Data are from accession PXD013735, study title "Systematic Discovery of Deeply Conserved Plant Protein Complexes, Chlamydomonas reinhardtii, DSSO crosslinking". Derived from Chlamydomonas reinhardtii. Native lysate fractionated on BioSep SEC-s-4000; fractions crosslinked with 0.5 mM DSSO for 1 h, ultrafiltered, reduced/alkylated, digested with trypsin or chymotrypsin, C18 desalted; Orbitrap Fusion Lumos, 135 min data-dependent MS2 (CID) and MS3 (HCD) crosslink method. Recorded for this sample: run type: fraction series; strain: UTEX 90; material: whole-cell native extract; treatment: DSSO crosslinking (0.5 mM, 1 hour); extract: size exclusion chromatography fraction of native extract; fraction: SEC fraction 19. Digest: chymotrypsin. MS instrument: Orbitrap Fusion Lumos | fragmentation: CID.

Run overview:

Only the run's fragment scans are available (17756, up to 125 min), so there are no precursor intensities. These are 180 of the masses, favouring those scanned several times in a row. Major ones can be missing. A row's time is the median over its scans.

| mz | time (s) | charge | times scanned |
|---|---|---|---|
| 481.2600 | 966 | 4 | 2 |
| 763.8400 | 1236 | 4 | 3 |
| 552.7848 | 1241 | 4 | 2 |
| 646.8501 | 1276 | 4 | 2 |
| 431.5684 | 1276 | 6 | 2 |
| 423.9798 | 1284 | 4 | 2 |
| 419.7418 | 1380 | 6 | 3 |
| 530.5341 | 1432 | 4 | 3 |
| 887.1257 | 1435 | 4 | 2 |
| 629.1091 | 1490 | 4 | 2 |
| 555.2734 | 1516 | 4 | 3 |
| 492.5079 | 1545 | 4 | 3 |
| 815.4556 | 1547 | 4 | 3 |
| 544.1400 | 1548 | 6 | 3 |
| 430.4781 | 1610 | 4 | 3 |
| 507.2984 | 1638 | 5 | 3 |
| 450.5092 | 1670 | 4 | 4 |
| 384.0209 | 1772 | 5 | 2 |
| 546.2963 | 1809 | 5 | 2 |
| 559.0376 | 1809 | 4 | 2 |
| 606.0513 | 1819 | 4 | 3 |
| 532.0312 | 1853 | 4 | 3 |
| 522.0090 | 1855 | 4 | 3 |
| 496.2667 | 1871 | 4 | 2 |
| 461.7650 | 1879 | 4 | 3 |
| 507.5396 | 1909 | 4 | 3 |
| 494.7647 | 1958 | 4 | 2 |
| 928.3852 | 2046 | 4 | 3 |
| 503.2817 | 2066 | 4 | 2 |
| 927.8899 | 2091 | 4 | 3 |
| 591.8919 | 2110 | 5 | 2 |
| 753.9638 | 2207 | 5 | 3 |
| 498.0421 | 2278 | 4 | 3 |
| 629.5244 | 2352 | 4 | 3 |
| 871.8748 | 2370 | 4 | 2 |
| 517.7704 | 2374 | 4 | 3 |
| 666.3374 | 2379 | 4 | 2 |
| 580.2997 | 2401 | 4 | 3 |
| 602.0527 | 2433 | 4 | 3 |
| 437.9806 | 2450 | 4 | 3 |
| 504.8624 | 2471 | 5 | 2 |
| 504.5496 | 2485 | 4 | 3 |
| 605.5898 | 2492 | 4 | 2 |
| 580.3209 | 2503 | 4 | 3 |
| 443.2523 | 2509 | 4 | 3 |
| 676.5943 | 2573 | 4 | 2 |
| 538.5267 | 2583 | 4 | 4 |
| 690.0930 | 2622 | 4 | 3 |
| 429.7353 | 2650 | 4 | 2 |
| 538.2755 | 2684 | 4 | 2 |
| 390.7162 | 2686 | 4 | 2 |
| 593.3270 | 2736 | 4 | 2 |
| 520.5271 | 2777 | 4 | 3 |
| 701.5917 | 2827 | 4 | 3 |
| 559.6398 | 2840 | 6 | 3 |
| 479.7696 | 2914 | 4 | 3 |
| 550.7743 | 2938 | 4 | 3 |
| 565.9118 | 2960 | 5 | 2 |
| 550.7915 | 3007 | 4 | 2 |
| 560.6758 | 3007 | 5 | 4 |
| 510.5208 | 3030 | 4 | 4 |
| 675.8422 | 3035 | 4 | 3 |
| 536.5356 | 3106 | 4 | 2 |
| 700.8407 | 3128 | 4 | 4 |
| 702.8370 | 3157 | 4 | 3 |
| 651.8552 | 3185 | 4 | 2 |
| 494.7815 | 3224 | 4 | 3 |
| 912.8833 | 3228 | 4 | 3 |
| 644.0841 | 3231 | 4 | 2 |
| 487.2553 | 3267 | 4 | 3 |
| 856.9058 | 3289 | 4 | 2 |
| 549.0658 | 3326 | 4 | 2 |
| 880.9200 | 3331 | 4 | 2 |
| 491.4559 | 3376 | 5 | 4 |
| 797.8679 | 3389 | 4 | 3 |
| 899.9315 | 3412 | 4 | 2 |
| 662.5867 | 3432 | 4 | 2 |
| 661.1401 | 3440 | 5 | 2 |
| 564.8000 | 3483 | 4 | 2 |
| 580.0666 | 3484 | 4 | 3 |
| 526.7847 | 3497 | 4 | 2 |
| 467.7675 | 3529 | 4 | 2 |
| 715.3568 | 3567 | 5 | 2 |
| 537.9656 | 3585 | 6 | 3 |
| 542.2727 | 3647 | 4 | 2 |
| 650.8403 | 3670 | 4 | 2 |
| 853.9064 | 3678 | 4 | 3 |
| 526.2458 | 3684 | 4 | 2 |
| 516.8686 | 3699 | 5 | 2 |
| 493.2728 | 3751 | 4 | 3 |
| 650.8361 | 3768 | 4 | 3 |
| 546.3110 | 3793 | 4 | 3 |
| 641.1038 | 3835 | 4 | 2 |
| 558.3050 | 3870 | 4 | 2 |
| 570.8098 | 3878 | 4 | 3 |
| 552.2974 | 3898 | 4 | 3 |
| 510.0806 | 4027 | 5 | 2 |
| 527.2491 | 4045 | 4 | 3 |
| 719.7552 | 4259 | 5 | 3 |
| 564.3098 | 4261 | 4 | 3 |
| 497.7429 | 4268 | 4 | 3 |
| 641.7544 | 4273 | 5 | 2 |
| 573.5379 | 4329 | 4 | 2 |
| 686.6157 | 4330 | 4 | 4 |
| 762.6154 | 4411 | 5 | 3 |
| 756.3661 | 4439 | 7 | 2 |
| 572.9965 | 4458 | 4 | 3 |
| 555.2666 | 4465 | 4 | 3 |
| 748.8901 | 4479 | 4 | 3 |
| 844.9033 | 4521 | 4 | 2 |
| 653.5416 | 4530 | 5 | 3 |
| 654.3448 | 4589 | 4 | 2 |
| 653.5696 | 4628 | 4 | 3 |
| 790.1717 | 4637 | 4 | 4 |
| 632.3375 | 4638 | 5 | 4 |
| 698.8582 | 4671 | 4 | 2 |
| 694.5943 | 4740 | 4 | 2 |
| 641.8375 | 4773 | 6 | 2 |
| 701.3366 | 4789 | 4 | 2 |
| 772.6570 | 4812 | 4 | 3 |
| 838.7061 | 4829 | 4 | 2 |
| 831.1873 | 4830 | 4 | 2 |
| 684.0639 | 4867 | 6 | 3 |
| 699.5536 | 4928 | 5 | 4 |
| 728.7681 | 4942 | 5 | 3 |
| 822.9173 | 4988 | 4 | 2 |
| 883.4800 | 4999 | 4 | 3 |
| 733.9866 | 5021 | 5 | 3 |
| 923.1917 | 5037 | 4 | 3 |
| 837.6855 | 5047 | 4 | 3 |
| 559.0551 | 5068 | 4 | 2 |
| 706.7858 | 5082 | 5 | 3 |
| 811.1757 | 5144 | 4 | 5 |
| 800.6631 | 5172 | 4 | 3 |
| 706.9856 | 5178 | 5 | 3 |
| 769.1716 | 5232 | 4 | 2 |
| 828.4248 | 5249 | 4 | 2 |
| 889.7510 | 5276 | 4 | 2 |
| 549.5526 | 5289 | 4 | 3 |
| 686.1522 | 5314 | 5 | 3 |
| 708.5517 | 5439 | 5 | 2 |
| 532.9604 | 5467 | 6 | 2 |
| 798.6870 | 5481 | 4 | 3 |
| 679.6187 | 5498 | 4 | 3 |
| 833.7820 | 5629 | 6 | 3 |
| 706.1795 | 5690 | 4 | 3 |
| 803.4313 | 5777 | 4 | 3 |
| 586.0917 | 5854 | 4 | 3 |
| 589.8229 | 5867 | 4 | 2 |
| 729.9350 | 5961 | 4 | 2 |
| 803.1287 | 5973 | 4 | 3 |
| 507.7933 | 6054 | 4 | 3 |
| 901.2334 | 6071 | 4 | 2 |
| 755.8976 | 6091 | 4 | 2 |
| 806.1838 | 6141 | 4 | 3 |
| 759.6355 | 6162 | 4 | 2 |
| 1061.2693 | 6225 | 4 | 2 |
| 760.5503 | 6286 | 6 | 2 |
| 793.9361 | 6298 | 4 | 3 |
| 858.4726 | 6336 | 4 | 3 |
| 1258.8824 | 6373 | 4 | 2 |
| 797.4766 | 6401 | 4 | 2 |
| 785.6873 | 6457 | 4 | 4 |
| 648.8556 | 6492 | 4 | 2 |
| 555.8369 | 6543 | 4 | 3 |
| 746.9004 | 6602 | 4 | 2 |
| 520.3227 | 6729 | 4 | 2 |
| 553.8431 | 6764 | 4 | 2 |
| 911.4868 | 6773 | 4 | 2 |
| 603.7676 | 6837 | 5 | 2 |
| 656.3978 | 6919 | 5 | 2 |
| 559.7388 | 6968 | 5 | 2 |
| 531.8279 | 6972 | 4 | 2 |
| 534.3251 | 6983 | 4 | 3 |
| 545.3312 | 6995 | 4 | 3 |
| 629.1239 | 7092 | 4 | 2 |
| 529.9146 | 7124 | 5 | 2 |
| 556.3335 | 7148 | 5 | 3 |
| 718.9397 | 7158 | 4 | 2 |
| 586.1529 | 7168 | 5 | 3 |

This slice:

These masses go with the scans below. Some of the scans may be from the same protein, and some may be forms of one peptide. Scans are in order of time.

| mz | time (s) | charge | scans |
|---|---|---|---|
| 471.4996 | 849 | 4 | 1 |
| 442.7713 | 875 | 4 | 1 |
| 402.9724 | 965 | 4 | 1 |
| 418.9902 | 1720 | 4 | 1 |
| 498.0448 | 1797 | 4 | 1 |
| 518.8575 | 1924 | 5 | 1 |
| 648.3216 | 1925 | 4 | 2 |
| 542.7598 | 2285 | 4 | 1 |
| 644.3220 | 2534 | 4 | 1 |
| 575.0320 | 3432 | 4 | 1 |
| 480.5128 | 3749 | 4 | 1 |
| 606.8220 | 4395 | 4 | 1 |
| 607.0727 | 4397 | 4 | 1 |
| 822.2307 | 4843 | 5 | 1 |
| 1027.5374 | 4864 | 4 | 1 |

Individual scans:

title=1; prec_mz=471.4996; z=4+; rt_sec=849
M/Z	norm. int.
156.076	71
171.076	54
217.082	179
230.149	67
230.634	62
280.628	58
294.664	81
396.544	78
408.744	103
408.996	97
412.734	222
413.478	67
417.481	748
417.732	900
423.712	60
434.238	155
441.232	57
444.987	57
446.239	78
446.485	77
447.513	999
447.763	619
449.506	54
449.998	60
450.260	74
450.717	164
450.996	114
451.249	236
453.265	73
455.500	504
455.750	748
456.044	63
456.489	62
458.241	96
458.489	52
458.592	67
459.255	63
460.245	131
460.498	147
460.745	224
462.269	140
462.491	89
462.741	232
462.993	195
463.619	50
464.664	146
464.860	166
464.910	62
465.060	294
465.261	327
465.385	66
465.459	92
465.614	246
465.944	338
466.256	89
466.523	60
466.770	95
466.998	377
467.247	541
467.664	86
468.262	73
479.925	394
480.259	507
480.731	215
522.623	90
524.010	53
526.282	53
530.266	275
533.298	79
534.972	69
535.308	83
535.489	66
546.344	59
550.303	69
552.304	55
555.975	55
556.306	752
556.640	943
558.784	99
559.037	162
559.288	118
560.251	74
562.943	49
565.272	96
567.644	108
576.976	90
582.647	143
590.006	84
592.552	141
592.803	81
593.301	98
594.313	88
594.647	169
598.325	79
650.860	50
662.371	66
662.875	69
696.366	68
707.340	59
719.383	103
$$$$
Peptide: TDTKHLKVNGTKSM[+15.9949]IGH [99%]
Protein: 3-oxoacyl-[acyl-carrier-protein] synthase (CHLRE_11g467723v5, A0A2K3D7U3)
Fragment ions:
156.076 y1
560.251 y5
280.628 y5²⁺
423.712 y8²⁺
480.731 y9²⁺
530.266 y10²⁺
594.313 y11²⁺
396.544 y11³⁺
650.860 y12²⁺
434.238 y12³⁺
719.383 y13²⁺
479.925 y13³⁺
522.623 y14³⁺
556.306 y15³⁺
417.481 y15⁴⁺
594.647 y16³⁺
446.239 y16⁴⁺
217.082 b2
696.366 b6
412.734 b7²⁺
462.269 b8²⁺
598.325 b11²⁺
662.371 b12²⁺
565.272 b5-H2O
453.265 b8-H2O²⁺
455.500 p-CH4SO⁴⁺
466.998 p-H2O⁴⁺
467.247 p-NH3⁴⁺
417.732 y15⁴⁺ M+1
455.750 p-CH4SO⁴⁺ M+1
480.259 y13³⁺ M+1
556.640 y15³⁺ M+1
662.875 b12²⁺ M+1

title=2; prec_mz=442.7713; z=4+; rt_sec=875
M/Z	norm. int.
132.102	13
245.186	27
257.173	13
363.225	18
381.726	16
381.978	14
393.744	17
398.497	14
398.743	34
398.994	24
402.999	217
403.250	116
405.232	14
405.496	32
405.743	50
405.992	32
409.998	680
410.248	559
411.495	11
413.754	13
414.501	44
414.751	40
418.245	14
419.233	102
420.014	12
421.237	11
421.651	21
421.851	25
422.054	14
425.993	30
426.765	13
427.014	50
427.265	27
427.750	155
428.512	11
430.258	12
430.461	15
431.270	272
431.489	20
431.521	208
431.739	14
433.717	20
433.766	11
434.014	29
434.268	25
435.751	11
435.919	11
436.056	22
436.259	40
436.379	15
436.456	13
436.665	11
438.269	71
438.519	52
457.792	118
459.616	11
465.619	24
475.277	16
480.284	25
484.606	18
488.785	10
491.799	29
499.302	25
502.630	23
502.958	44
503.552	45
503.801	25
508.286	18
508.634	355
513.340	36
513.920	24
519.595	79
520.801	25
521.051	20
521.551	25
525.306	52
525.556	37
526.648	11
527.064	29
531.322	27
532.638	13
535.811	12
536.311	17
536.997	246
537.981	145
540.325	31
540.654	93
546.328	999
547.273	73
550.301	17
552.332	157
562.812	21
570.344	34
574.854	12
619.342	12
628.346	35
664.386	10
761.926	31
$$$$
Peptide: RKRGLNEKGRKAELL [90%]
Protein: Uncharacterized protein (CHLRE_01g038850v5, A0A2K3E781)
Fragment ions:
132.102 y1
245.186 y2
393.744 y7²⁺
457.792 y8²⁺
664.386 y12²⁺
427.750 b7²⁺
491.799 b8²⁺
465.619 b12³⁺
508.634 b13³⁺
546.328 b14³⁺
419.233 b7-NH3²⁺
438.269 p-H2O⁴⁺
438.519 p-NH3⁴⁺

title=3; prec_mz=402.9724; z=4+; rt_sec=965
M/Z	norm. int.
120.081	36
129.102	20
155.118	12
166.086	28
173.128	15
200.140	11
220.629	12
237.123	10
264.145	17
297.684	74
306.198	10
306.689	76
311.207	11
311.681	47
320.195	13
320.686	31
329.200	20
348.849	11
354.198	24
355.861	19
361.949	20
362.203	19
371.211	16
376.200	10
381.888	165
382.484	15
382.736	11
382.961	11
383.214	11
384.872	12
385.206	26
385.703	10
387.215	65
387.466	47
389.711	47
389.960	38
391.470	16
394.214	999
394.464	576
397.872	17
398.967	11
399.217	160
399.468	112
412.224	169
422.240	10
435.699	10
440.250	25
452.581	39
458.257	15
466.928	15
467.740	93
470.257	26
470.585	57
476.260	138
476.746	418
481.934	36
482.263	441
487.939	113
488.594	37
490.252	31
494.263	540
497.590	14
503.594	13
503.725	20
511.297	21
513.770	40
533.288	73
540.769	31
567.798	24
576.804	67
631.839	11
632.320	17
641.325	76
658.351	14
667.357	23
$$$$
Peptide: KAKESLESQSRKAF [98%]
Protein: Uncharacterized protein (CHLRE_01g038850v5, A0A2K3E781)
Fragment ions:
166.086 y1
237.123 y2
412.224 y7²⁺
476.746 y8²⁺
533.288 y9²⁺
355.861 y9³⁺
576.804 y10²⁺
384.872 y10³⁺
641.325 y11²⁺
470.585 y12³⁺
494.263 y13³⁺
200.140 b2
329.200 b6²⁺
458.257 b12³⁺
481.934 b13³⁺
467.740 y8-H2O²⁺
567.798 y10-H2O²⁺
632.320 y11-H2O²⁺
311.207 b3-NH3
440.250 b4-NH3
220.629 b4-NH3²⁺
264.145 b5-NH3²⁺
320.195 b6-H2O²⁺
320.686 b6-NH3²⁺
385.206 b7-NH3²⁺
120.081 immonium F

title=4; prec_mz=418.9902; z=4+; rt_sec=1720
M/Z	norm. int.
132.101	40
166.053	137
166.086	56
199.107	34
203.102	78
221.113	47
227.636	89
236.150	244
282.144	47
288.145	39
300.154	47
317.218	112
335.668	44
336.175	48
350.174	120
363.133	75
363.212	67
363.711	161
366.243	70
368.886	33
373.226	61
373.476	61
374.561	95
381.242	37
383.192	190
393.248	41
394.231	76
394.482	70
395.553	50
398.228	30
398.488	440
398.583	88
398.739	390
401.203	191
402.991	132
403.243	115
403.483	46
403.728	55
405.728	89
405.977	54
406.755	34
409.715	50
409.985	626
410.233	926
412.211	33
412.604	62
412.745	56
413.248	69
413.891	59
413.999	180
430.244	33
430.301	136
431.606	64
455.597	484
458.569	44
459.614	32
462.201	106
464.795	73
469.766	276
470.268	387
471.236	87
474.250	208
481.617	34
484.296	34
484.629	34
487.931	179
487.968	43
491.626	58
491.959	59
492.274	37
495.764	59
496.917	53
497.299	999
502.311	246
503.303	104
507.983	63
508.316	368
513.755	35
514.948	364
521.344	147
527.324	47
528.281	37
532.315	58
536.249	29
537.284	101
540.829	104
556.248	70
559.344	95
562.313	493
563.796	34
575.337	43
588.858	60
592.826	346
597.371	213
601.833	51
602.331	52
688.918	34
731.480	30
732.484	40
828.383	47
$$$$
Peptide: KKVDPTRVGVLVGTGM[+15.9949] [65%]
Protein: 3-oxoacyl-[acyl-carrier-protein] synthase (CHLRE_11g467723v5, A0A2K3D7U3), if the peptide is right
Fragment ions:
166.053 y1
601.833 y12²⁺
236.150 b4²⁺
413.248 b7²⁺
540.829 b10²⁺
597.371 b11²⁺
398.583 b11³⁺
431.606 b12³⁺
484.296 b14³⁺
503.303 b15³⁺
363.133 y4-H2O
462.201 y5-H2O
592.826 y12-H2O²⁺
227.636 b4-NH3²⁺
532.315 b10-NH3²⁺
588.858 b11-NH3²⁺
402.991 p-CH4SO⁴⁺
403.243 p-CH4SO⁴⁺ M+1
484.629 b14³⁺ M+1
602.331 y12²⁺ M+1

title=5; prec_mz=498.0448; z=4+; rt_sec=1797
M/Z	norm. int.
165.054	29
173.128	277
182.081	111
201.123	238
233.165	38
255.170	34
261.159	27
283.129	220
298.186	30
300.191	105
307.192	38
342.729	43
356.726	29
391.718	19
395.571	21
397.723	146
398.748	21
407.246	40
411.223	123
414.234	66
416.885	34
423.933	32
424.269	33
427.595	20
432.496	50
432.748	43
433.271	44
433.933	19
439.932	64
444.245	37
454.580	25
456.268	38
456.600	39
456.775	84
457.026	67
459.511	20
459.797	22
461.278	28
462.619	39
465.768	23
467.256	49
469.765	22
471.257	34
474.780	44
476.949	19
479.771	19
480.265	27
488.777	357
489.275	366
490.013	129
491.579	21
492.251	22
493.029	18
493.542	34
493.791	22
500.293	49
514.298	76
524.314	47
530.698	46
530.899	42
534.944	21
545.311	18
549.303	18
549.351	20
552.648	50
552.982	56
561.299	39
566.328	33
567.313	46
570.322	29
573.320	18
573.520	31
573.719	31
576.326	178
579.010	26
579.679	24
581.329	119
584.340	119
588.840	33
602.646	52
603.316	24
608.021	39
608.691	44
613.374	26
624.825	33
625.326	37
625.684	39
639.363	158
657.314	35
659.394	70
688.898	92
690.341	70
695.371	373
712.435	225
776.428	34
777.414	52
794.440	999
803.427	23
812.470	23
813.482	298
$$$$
Peptide: TRNKLVTEEVAAKVRKF [99%]
Protein: Uridine 5'-monophosphate synthase (CHLRE_01g048950v5, A0A2K3E7W9)
Fragment ions:
549.351 y4
459.797 y8²⁺
524.314 y9²⁺
588.840 y10²⁺
639.363 y11²⁺
688.898 y12²⁺
500.293 b4
613.374 b5
307.192 b5²⁺
712.435 b6
356.726 b6²⁺
813.482 b7
407.246 b7²⁺
608.691 b16³⁺
298.186 b5-H2O²⁺
493.542 p-H2O⁴⁺
493.791 p-NH3⁴⁺

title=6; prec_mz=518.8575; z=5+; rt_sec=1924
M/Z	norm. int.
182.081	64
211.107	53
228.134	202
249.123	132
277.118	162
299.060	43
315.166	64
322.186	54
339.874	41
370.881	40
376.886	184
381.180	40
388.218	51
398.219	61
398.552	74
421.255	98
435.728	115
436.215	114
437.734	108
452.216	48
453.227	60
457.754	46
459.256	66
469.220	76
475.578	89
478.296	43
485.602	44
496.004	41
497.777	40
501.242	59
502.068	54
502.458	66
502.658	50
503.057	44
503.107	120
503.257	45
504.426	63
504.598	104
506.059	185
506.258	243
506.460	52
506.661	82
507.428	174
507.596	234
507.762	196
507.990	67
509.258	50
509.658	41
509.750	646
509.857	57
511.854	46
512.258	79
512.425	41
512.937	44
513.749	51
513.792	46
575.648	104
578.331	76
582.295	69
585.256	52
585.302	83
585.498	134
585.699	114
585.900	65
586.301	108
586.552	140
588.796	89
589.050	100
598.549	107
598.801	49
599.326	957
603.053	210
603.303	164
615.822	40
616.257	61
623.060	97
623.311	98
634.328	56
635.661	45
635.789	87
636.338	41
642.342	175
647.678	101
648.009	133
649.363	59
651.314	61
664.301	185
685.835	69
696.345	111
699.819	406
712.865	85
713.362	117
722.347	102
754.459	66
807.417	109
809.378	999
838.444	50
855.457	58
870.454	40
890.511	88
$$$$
Peptide: TM[+15.9949]VSGKKALIM[+15.9949]AGLEKERC[+57.0215]SEGY [60%]
Protein: 3-oxoacyl-[acyl-carrier-protein] synthase (CHLRE_11g467723v5, A0A2K3D7U3), if the peptide is right
Fragment ions:
182.081 y1
635.789 y10²⁺
664.301 y11²⁺
699.819 y12²⁺
398.219 b11³⁺
506.059 p-CH4SO⁵⁺
398.552 b11³⁺ M+1
506.258 p-CH4SO⁵⁺ M+1
506.460 p-CH4SO⁵⁺ M+2
506.661 p-CH4SO⁵⁺ M+3

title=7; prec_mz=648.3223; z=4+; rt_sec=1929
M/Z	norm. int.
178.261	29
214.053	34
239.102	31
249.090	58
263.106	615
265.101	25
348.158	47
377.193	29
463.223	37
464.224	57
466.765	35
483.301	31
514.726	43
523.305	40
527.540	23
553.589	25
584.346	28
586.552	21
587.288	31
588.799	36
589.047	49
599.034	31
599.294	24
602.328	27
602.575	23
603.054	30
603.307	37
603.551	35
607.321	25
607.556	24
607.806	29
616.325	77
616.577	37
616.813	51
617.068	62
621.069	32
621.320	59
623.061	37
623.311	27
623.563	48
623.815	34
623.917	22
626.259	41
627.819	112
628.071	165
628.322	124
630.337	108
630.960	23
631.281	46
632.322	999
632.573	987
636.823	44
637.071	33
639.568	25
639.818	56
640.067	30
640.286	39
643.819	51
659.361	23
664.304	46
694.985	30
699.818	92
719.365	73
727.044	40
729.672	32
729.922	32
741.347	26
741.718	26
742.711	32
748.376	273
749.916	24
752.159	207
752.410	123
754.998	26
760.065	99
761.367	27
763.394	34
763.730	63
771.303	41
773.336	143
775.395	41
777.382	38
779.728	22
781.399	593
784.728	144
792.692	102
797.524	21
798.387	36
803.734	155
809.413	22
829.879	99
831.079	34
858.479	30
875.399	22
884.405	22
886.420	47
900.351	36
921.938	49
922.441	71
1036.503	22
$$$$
Peptide: TM[+15.9949]VSGKKALIM[+15.9949]AGLEKERC[+57.0215]SEGY [99%]
Protein: 3-oxoacyl-[acyl-carrier-protein] synthase (CHLRE_11g467723v5, A0A2K3D7U3)
Fragment ions:
239.102 y2
771.303 y6
900.351 y7
514.726 y8²⁺
664.304 y11²⁺
699.818 y12²⁺
773.336 y13²⁺
829.879 y14²⁺
553.589 y14³⁺
886.420 y15²⁺
921.938 y16²⁺
719.365 y19³⁺
748.376 y20³⁺
781.399 y21³⁺
623.061 y22⁴⁺
249.090 b2
348.158 b3
466.765 b9²⁺
523.305 b10²⁺
607.321 b17³⁺
659.361 b18³⁺
741.718 b20³⁺
784.728 b21³⁺
803.734 b22³⁺
632.322 p-CH4SO⁴⁺
643.819 p-H2O⁴⁺
623.311 y22⁴⁺ M+1
623.563 y22⁴⁺ M+2
623.815 y22⁴⁺ M+3
632.573 p-CH4SO⁴⁺ M+1
922.441 y16²⁺ M+1

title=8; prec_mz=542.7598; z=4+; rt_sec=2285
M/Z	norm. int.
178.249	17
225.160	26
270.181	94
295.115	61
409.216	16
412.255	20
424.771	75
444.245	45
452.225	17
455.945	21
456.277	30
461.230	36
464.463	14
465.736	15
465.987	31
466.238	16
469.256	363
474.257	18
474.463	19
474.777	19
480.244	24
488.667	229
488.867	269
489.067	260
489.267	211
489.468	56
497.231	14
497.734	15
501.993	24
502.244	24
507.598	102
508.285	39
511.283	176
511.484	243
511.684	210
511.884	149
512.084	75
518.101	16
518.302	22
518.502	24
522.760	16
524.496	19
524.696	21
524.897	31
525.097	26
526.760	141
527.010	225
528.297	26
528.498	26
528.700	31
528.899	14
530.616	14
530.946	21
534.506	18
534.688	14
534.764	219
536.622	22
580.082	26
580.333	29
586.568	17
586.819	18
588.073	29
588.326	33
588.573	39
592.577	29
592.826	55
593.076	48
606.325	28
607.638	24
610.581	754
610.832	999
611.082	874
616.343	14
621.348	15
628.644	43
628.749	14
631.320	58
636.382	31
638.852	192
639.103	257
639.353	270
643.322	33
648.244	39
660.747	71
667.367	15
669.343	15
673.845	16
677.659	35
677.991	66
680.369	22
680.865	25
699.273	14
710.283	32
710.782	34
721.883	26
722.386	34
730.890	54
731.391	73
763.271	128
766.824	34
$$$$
Peptide: HM[+15.9949]TFDDGRGDGDVLKVARY [90%]
Protein: Uncharacterized protein (CHLRE_01g038850v5, A0A2K3E781)
Fragment ions:
409.216 y3
508.285 y4
636.382 y5
424.771 y7²⁺
469.256 y13³⁺
507.598 y14³⁺
628.644 y17³⁺
677.659 y18³⁺
648.244 b5
763.271 b6
660.747 b12²⁺
710.283 b13²⁺
766.824 b14²⁺
699.273 b6-CH4SO
526.760 p-CH4SO⁴⁺
527.010 p-CH4SO⁴⁺ M+1
677.991 y18³⁺ M+1
710.782 b13²⁺ M+1

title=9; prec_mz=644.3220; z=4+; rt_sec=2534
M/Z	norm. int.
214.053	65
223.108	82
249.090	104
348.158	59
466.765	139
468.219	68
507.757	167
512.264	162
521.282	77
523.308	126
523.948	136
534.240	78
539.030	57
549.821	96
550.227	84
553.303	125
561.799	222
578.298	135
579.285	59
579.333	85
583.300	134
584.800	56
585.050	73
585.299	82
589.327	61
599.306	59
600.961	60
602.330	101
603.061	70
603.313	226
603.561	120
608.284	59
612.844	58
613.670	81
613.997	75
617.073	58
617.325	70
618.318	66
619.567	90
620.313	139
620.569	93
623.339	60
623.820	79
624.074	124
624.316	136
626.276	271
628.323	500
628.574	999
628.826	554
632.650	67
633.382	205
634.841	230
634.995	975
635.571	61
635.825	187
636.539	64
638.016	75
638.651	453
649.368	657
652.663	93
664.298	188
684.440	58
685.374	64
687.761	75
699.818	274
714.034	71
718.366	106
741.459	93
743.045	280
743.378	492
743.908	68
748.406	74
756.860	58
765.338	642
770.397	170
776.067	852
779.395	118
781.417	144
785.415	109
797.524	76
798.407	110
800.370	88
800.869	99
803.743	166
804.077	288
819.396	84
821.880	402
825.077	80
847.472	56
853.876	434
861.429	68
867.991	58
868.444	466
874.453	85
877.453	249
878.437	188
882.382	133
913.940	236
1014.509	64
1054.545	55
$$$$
Relative to scan 7, the neutral mass is about 16.00 Da lighter. The peaks in common include that scan's b2, b3, b9²⁺, b10²⁺, y11²⁺ and y12²⁺. Shifted by that mass, divided by the ion's charge: scan 7's b21³⁺ to 779.395, b22³⁺ to 798.407, y13²⁺ to 765.338, y14²⁺ to 821.880, y16²⁺ to 913.940.
Peptide: TM[+15.9949]VSGKKALIMAGLEKERC[+57.0215]SEGY [99%]
Protein: 3-oxoacyl-[acyl-carrier-protein] synthase (CHLRE_11g467723v5, A0A2K3D7U3)
Fragment ions:
664.298 y11²⁺
699.818 y12²⁺
765.338 y13²⁺
821.880 y14²⁺
913.940 y16²⁺
714.034 y19³⁺
743.045 y20³⁺
776.067 y21³⁺
825.077 y22³⁺
249.090 b2
348.158 b3
620.313 b6
748.406 b7
466.765 b9²⁺
523.308 b10²⁺
779.395 b21³⁺
798.407 b22³⁺
628.323 p-CH4SO⁴⁺
628.574 p-CH4SO⁴⁺ M+1
628.826 p-CH4SO⁴⁺ M+2
743.378 y20³⁺ M+1

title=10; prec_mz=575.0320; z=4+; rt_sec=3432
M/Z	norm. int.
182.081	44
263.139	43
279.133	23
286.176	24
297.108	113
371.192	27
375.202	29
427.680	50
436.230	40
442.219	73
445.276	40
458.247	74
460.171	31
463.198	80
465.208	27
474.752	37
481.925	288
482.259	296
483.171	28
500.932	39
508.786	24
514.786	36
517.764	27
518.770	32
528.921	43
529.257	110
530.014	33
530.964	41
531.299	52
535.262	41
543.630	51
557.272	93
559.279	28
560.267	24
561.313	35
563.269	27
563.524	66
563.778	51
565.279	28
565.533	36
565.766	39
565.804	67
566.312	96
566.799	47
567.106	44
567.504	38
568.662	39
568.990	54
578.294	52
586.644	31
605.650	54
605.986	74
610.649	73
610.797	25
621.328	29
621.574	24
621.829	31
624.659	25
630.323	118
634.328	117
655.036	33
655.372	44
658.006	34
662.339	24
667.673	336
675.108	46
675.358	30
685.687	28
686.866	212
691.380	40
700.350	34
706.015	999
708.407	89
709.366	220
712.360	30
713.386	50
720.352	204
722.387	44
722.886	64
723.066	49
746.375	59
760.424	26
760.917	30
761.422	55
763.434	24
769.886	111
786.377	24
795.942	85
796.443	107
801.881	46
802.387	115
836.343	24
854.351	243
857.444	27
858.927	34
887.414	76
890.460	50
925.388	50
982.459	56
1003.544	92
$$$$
Peptide: VRRSIEM[+15.9949]LEELAGKEGGEDY [99%]
Protein: Heat shock protein 90C (HSP90C, Q66T67)
Fragment ions:
182.081 y1
297.108 y2
483.171 y4
854.351 y8
427.680 y8²⁺
925.388 y9
463.198 y9²⁺
565.804 b9²⁺
630.323 b10²⁺
686.866 b11²⁺
458.247 b11³⁺
722.387 b12²⁺
481.925 b12³⁺
500.932 b13³⁺
543.630 b14³⁺
586.644 b15³⁺
605.650 b16³⁺
624.659 b17³⁺
667.673 b18³⁺
706.015 b19³⁺
836.343 y8-H2O
436.230 b7-NH3²⁺
713.386 b12-H2O²⁺
371.192 int(ELAG)
482.259 b12³⁺ M+1
605.986 b16³⁺ M+1
722.886 b12²⁺ M+1

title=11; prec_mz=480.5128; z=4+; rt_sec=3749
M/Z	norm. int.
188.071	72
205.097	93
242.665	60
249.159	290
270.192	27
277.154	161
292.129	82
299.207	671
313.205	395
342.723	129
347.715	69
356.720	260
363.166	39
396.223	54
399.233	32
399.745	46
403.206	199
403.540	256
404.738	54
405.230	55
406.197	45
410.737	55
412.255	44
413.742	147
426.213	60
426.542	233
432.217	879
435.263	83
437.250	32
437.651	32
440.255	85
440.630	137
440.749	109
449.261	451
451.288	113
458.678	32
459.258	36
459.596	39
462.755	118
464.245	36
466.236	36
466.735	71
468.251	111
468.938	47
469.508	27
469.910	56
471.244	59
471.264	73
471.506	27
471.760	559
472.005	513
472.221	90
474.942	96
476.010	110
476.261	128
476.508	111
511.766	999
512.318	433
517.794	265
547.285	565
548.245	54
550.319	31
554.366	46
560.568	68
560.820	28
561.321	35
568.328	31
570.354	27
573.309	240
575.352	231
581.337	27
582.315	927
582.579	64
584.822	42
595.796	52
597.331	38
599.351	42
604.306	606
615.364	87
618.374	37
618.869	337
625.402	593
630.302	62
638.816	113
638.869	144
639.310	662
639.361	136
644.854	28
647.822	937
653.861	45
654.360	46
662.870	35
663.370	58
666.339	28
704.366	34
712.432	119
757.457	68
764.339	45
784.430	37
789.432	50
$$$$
Peptide: LRELISNASDALDKARF [99%]
Protein: Heat shock protein 90C (HSP90C, Q66T67)
Fragment ions:
410.737 y7²⁺
468.251 y8²⁺
511.766 y9²⁺
547.285 y10²⁺
604.306 y11²⁺
403.206 y11³⁺
647.822 y12²⁺
432.217 y12³⁺
704.366 y13²⁺
469.910 y13³⁺
270.192 b2
399.233 b3
512.318 b4
625.402 b5
313.205 b5²⁺
712.432 b6
356.720 b6²⁺
413.742 b7²⁺
449.261 b8²⁺
595.796 y11-NH3²⁺
638.816 y12-H2O²⁺
639.310 y12-NH3²⁺
347.715 b6-H2O²⁺
404.738 b7-H2O²⁺
405.230 b7-NH3²⁺
440.255 b8-H2O²⁺
440.749 b8-NH3²⁺
476.010 p-H2O⁴⁺
476.261 p-NH3⁴⁺
471.264 int(DKAR)
403.540 y11³⁺ M+1
476.508 p-NH3⁴⁺ M+1

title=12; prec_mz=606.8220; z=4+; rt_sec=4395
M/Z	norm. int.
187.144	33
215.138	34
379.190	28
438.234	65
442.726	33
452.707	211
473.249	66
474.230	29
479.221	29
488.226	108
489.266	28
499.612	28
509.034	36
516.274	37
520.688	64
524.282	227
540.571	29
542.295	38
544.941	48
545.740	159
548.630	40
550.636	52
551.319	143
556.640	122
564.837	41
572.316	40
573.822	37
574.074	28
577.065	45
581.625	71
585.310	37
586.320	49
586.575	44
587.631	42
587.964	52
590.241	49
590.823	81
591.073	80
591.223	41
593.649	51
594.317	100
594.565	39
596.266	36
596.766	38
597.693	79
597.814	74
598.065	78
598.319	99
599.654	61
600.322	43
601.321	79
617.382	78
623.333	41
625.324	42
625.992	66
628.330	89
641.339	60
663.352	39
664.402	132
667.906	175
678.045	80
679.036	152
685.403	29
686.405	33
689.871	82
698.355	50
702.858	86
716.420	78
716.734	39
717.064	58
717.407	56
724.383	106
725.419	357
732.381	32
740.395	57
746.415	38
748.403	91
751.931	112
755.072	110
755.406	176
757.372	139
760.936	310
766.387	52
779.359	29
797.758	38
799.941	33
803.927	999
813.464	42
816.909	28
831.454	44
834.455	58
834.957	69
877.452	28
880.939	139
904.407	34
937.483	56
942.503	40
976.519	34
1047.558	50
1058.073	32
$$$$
Peptide: LKEDAAEM[+15.9949]ADTVKITQLIKQY [99%]
Protein: Heat shock protein 90C (HSP90C, Q66T67)
Fragment ions:
438.234 y3
551.319 y4
664.402 y5
617.382 y10²⁺
667.906 y11²⁺
725.419 y12²⁺
760.936 y13²⁺
834.455 y14²⁺
556.640 y14³⁺
599.654 y15³⁺
623.333 y16³⁺
628.330 b6
757.372 b7
379.190 b7²⁺
904.407 b8
452.707 b8²⁺
488.226 b9²⁺
545.740 b10²⁺
596.266 b11²⁺
766.387 b14²⁺
816.909 b15²⁺
544.941 b15³⁺
880.939 b16²⁺
587.631 b16³⁺
937.483 b17²⁺
625.324 b17³⁺
1058.073 b19²⁺
748.403 b20³⁺
716.420 y12-H2O²⁺
751.931 y13-H2O²⁺
479.221 b9-H2O²⁺
590.823 p-CH4SO⁴⁺
587.964 b16³⁺ M+1
591.073 p-CH4SO⁴⁺ M+1
596.766 b11²⁺ M+1
834.957 y14²⁺ M+1

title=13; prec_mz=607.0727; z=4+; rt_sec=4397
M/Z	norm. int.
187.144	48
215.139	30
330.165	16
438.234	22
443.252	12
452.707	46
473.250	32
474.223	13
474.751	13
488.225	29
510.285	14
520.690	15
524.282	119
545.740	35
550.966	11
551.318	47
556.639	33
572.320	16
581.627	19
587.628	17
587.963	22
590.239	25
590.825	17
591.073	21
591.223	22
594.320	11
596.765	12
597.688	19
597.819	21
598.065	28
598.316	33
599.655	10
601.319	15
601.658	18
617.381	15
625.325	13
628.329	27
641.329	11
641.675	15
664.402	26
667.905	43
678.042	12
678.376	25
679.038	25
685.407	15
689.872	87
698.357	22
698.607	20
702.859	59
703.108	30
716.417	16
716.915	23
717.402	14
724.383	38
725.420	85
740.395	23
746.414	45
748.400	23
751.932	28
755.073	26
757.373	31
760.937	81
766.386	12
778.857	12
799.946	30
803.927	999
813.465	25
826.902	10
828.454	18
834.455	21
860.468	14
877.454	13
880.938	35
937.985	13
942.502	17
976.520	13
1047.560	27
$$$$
Peptide: LKEDAAEM[+15.9949]ADTVKITQLIKQY as its M+1 isotope [99%]
Protein: Heat shock protein 90C (HSP90C, Q66T67)
Fragment ions:
438.234 y3
551.318 y4
664.402 y5
617.381 y10²⁺
667.905 y11²⁺
725.420 y12²⁺
760.937 y13²⁺
834.455 y14²⁺
556.639 y14³⁺
599.655 y15³⁺
628.329 b6
757.373 b7
452.707 b8²⁺
488.225 b9²⁺
545.740 b10²⁺
766.386 b14²⁺
880.938 b16²⁺
587.628 b16³⁺
625.325 b17³⁺
748.400 b20³⁺
716.417 y12-H2O²⁺
751.932 y13-H2O²⁺
590.825 p-CH4SO⁴⁺
587.963 b16³⁺ M+1
591.073 p-CH4SO⁴⁺ M+1
716.915 y12-H2O²⁺ M+1

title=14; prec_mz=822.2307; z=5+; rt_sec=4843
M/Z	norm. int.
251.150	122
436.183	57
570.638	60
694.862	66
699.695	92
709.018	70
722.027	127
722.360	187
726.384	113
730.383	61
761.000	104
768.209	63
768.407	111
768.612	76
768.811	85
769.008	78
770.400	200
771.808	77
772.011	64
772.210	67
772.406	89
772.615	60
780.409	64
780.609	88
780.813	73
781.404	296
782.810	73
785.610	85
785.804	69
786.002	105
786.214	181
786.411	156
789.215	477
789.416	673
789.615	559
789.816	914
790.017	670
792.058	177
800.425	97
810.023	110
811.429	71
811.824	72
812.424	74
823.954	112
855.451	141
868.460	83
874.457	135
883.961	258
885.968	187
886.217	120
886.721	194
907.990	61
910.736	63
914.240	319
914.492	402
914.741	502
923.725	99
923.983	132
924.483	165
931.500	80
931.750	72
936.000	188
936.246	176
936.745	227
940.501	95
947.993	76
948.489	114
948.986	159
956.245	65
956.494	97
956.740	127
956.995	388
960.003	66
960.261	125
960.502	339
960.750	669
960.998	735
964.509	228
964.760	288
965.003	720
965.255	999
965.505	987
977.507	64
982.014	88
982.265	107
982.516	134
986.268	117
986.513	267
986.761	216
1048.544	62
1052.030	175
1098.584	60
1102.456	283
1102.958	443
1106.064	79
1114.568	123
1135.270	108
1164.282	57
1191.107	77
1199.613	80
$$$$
Peptide: LHPTLNQHNLIEEVAGIDTVPNEKKQHQITAAISNSF [60%]
Protein: 3-oxoacyl-[acyl-carrier-protein] synthase (CHLRE_11g467723v5, A0A2K3D7U3), if the peptide is right
Fragment ions:
956.995 y17²⁺
1114.568 y20²⁺
1199.613 y22²⁺
251.150 b2
770.400 b13²⁺
855.451 b15²⁺
570.638 b15³⁺
883.961 b16²⁺
940.501 b17²⁺
1048.544 b19²⁺
436.183 y4-H2O
947.993 y17-H2O²⁺
948.489 y17-NH3²⁺
1106.064 y20-NH3²⁺
1191.107 y22-NH3²⁺
931.500 b17-H2O²⁺
948.986 y17-NH3²⁺ M+1

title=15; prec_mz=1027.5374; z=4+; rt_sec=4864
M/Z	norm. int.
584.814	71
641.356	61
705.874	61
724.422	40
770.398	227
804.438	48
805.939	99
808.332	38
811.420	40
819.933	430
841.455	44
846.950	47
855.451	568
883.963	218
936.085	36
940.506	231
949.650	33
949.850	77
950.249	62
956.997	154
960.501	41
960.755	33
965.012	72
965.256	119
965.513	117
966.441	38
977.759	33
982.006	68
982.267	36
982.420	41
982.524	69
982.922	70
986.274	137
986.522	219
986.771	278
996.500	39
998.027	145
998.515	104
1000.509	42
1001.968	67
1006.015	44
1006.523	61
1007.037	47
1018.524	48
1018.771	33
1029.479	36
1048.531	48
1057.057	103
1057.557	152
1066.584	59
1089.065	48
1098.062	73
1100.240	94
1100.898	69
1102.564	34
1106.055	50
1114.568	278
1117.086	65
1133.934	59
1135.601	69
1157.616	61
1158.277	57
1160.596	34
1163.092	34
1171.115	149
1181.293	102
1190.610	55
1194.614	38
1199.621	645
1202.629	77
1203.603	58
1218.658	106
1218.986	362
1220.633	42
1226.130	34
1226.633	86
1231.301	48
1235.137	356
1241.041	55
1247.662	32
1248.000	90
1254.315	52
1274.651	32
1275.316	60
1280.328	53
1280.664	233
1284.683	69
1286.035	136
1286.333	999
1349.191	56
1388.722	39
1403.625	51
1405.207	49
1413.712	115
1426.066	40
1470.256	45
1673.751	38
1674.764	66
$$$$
Peptide: LHPTLNQHNLIEEVAGIDTVPNEKKQHQITAAISNSF [90%]
Protein: 3-oxoacyl-[acyl-carrier-protein] synthase (CHLRE_11g467723v5, A0A2K3D7U3)
Fragment ions:
956.997 y17²⁺
1006.523 y18²⁺
1057.057 y19²⁺
1114.568 y20²⁺
1171.115 y21²⁺
1199.621 y22²⁺
1235.137 y23²⁺
1284.683 y24²⁺
1349.191 y25²⁺
1413.712 y26²⁺
1470.256 y27²⁺
1286.333 y35³⁺
804.438 b7
584.814 b10²⁺
641.356 b11²⁺
705.874 b12²⁺
770.398 b13²⁺
819.933 b14²⁺
855.451 b15²⁺
883.963 b16²⁺
940.506 b17²⁺
998.027 b18²⁺
1048.531 b19²⁺
1098.062 b20²⁺
1218.658 b33³⁺
1247.662 b34³⁺
1106.055 y20-NH3²⁺
1190.610 y22-H2O²⁺
1226.130 y23-H2O²⁺
1226.633 y23-NH3²⁺
1405.207 y26-NH3²⁺
811.420 b14-NH3²⁺
1089.065 b20-H2O²⁺
1194.614 b22-H2O²⁺
1057.557 y19²⁺ M+1
1218.986 b33³⁺ M+1
1248.000 b34³⁺ M+1

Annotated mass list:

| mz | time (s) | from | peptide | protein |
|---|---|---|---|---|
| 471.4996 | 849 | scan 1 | TDTKHLKVNGTKSM[+15.9949]IGH | 3-oxoacyl-[acyl-carrier-protein] synthase (A0A2K3D7U3) |
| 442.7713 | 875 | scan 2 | RKRGLNEKGRKAELL | Uncharacterized protein (A0A2K3E781) |
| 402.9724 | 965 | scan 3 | KAKESLESQSRKAF | Uncharacterized protein (A0A2K3E781) |
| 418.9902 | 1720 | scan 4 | KKVDPTRVGVLVGTGM[+15.9949] (uncertain) | 3-oxoacyl-[acyl-carrier-protein] synthase (A0A2K3D7U3), if the peptide is right |
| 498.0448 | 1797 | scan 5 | TRNKLVTEEVAAKVRKF | Uridine 5'-monophosphate synthase (A0A2K3E7W9) |
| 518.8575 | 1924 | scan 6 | TM[+15.9949]VSGKKALIM[+15.9949]AGLEKERC[+57.0215]SEGY (uncertain) | 3-oxoacyl-[acyl-carrier-protein] synthase (A0A2K3D7U3), if the peptide is right |
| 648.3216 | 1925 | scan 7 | TM[+15.9949]VSGKKALIM[+15.9949]AGLEKERC[+57.0215]SEGY | 3-oxoacyl-[acyl-carrier-protein] synthase (A0A2K3D7U3) |
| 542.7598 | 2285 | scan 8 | HM[+15.9949]TFDDGRGDGDVLKVARY | Uncharacterized protein (A0A2K3E781) |
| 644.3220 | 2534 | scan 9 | TM[+15.9949]VSGKKALIMAGLEKERC[+57.0215]SEGY | 3-oxoacyl-[acyl-carrier-protein] synthase (A0A2K3D7U3) |
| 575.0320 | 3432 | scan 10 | VRRSIEM[+15.9949]LEELAGKEGGEDY | HSP90C |
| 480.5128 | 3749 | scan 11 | LRELISNASDALDKARF | HSP90C |
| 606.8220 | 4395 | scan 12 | LKEDAAEM[+15.9949]ADTVKITQLIKQY | HSP90C |
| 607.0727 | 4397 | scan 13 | LKEDAAEM[+15.9949]ADTVKITQLIKQY as its M+1 isotope | HSP90C |
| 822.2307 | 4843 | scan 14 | LHPTLNQHNLIEEVAGIDTVPNEKKQHQITAAISNSF (uncertain) | 3-oxoacyl-[acyl-carrier-protein] synthase (A0A2K3D7U3), if the peptide is right |
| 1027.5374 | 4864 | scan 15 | LHPTLNQHNLIEEVAGIDTVPNEKKQHQITAAISNSF | 3-oxoacyl-[acyl-carrier-protein] synthase (A0A2K3D7U3) |

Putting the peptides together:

- Scans 1, 7, 9 and 15: 3 peptides of 3-oxoacyl-[acyl-carrier-protein] synthase (CHLRE_11g467723v5, A0A2K3D7U3). These scans cover residues 111-133, 364-380 and 402-438 of its 454 residues. Scans 4, 6 and 14 may belong here too.
- Scans 2, 3 and 8: 3 peptides of Uncharacterized protein (CHLRE_01g038850v5, A0A2K3E781). These scans cover residues 19-33, 401-419 and 501-514 of its 1260 residues.
- Scans 10, 11, 12 and 13: 3 peptides of Heat shock protein 90C (HSP90C, Q66T67). These scans cover residues 108-124, 255-275 and 468-487 of its 810 residues.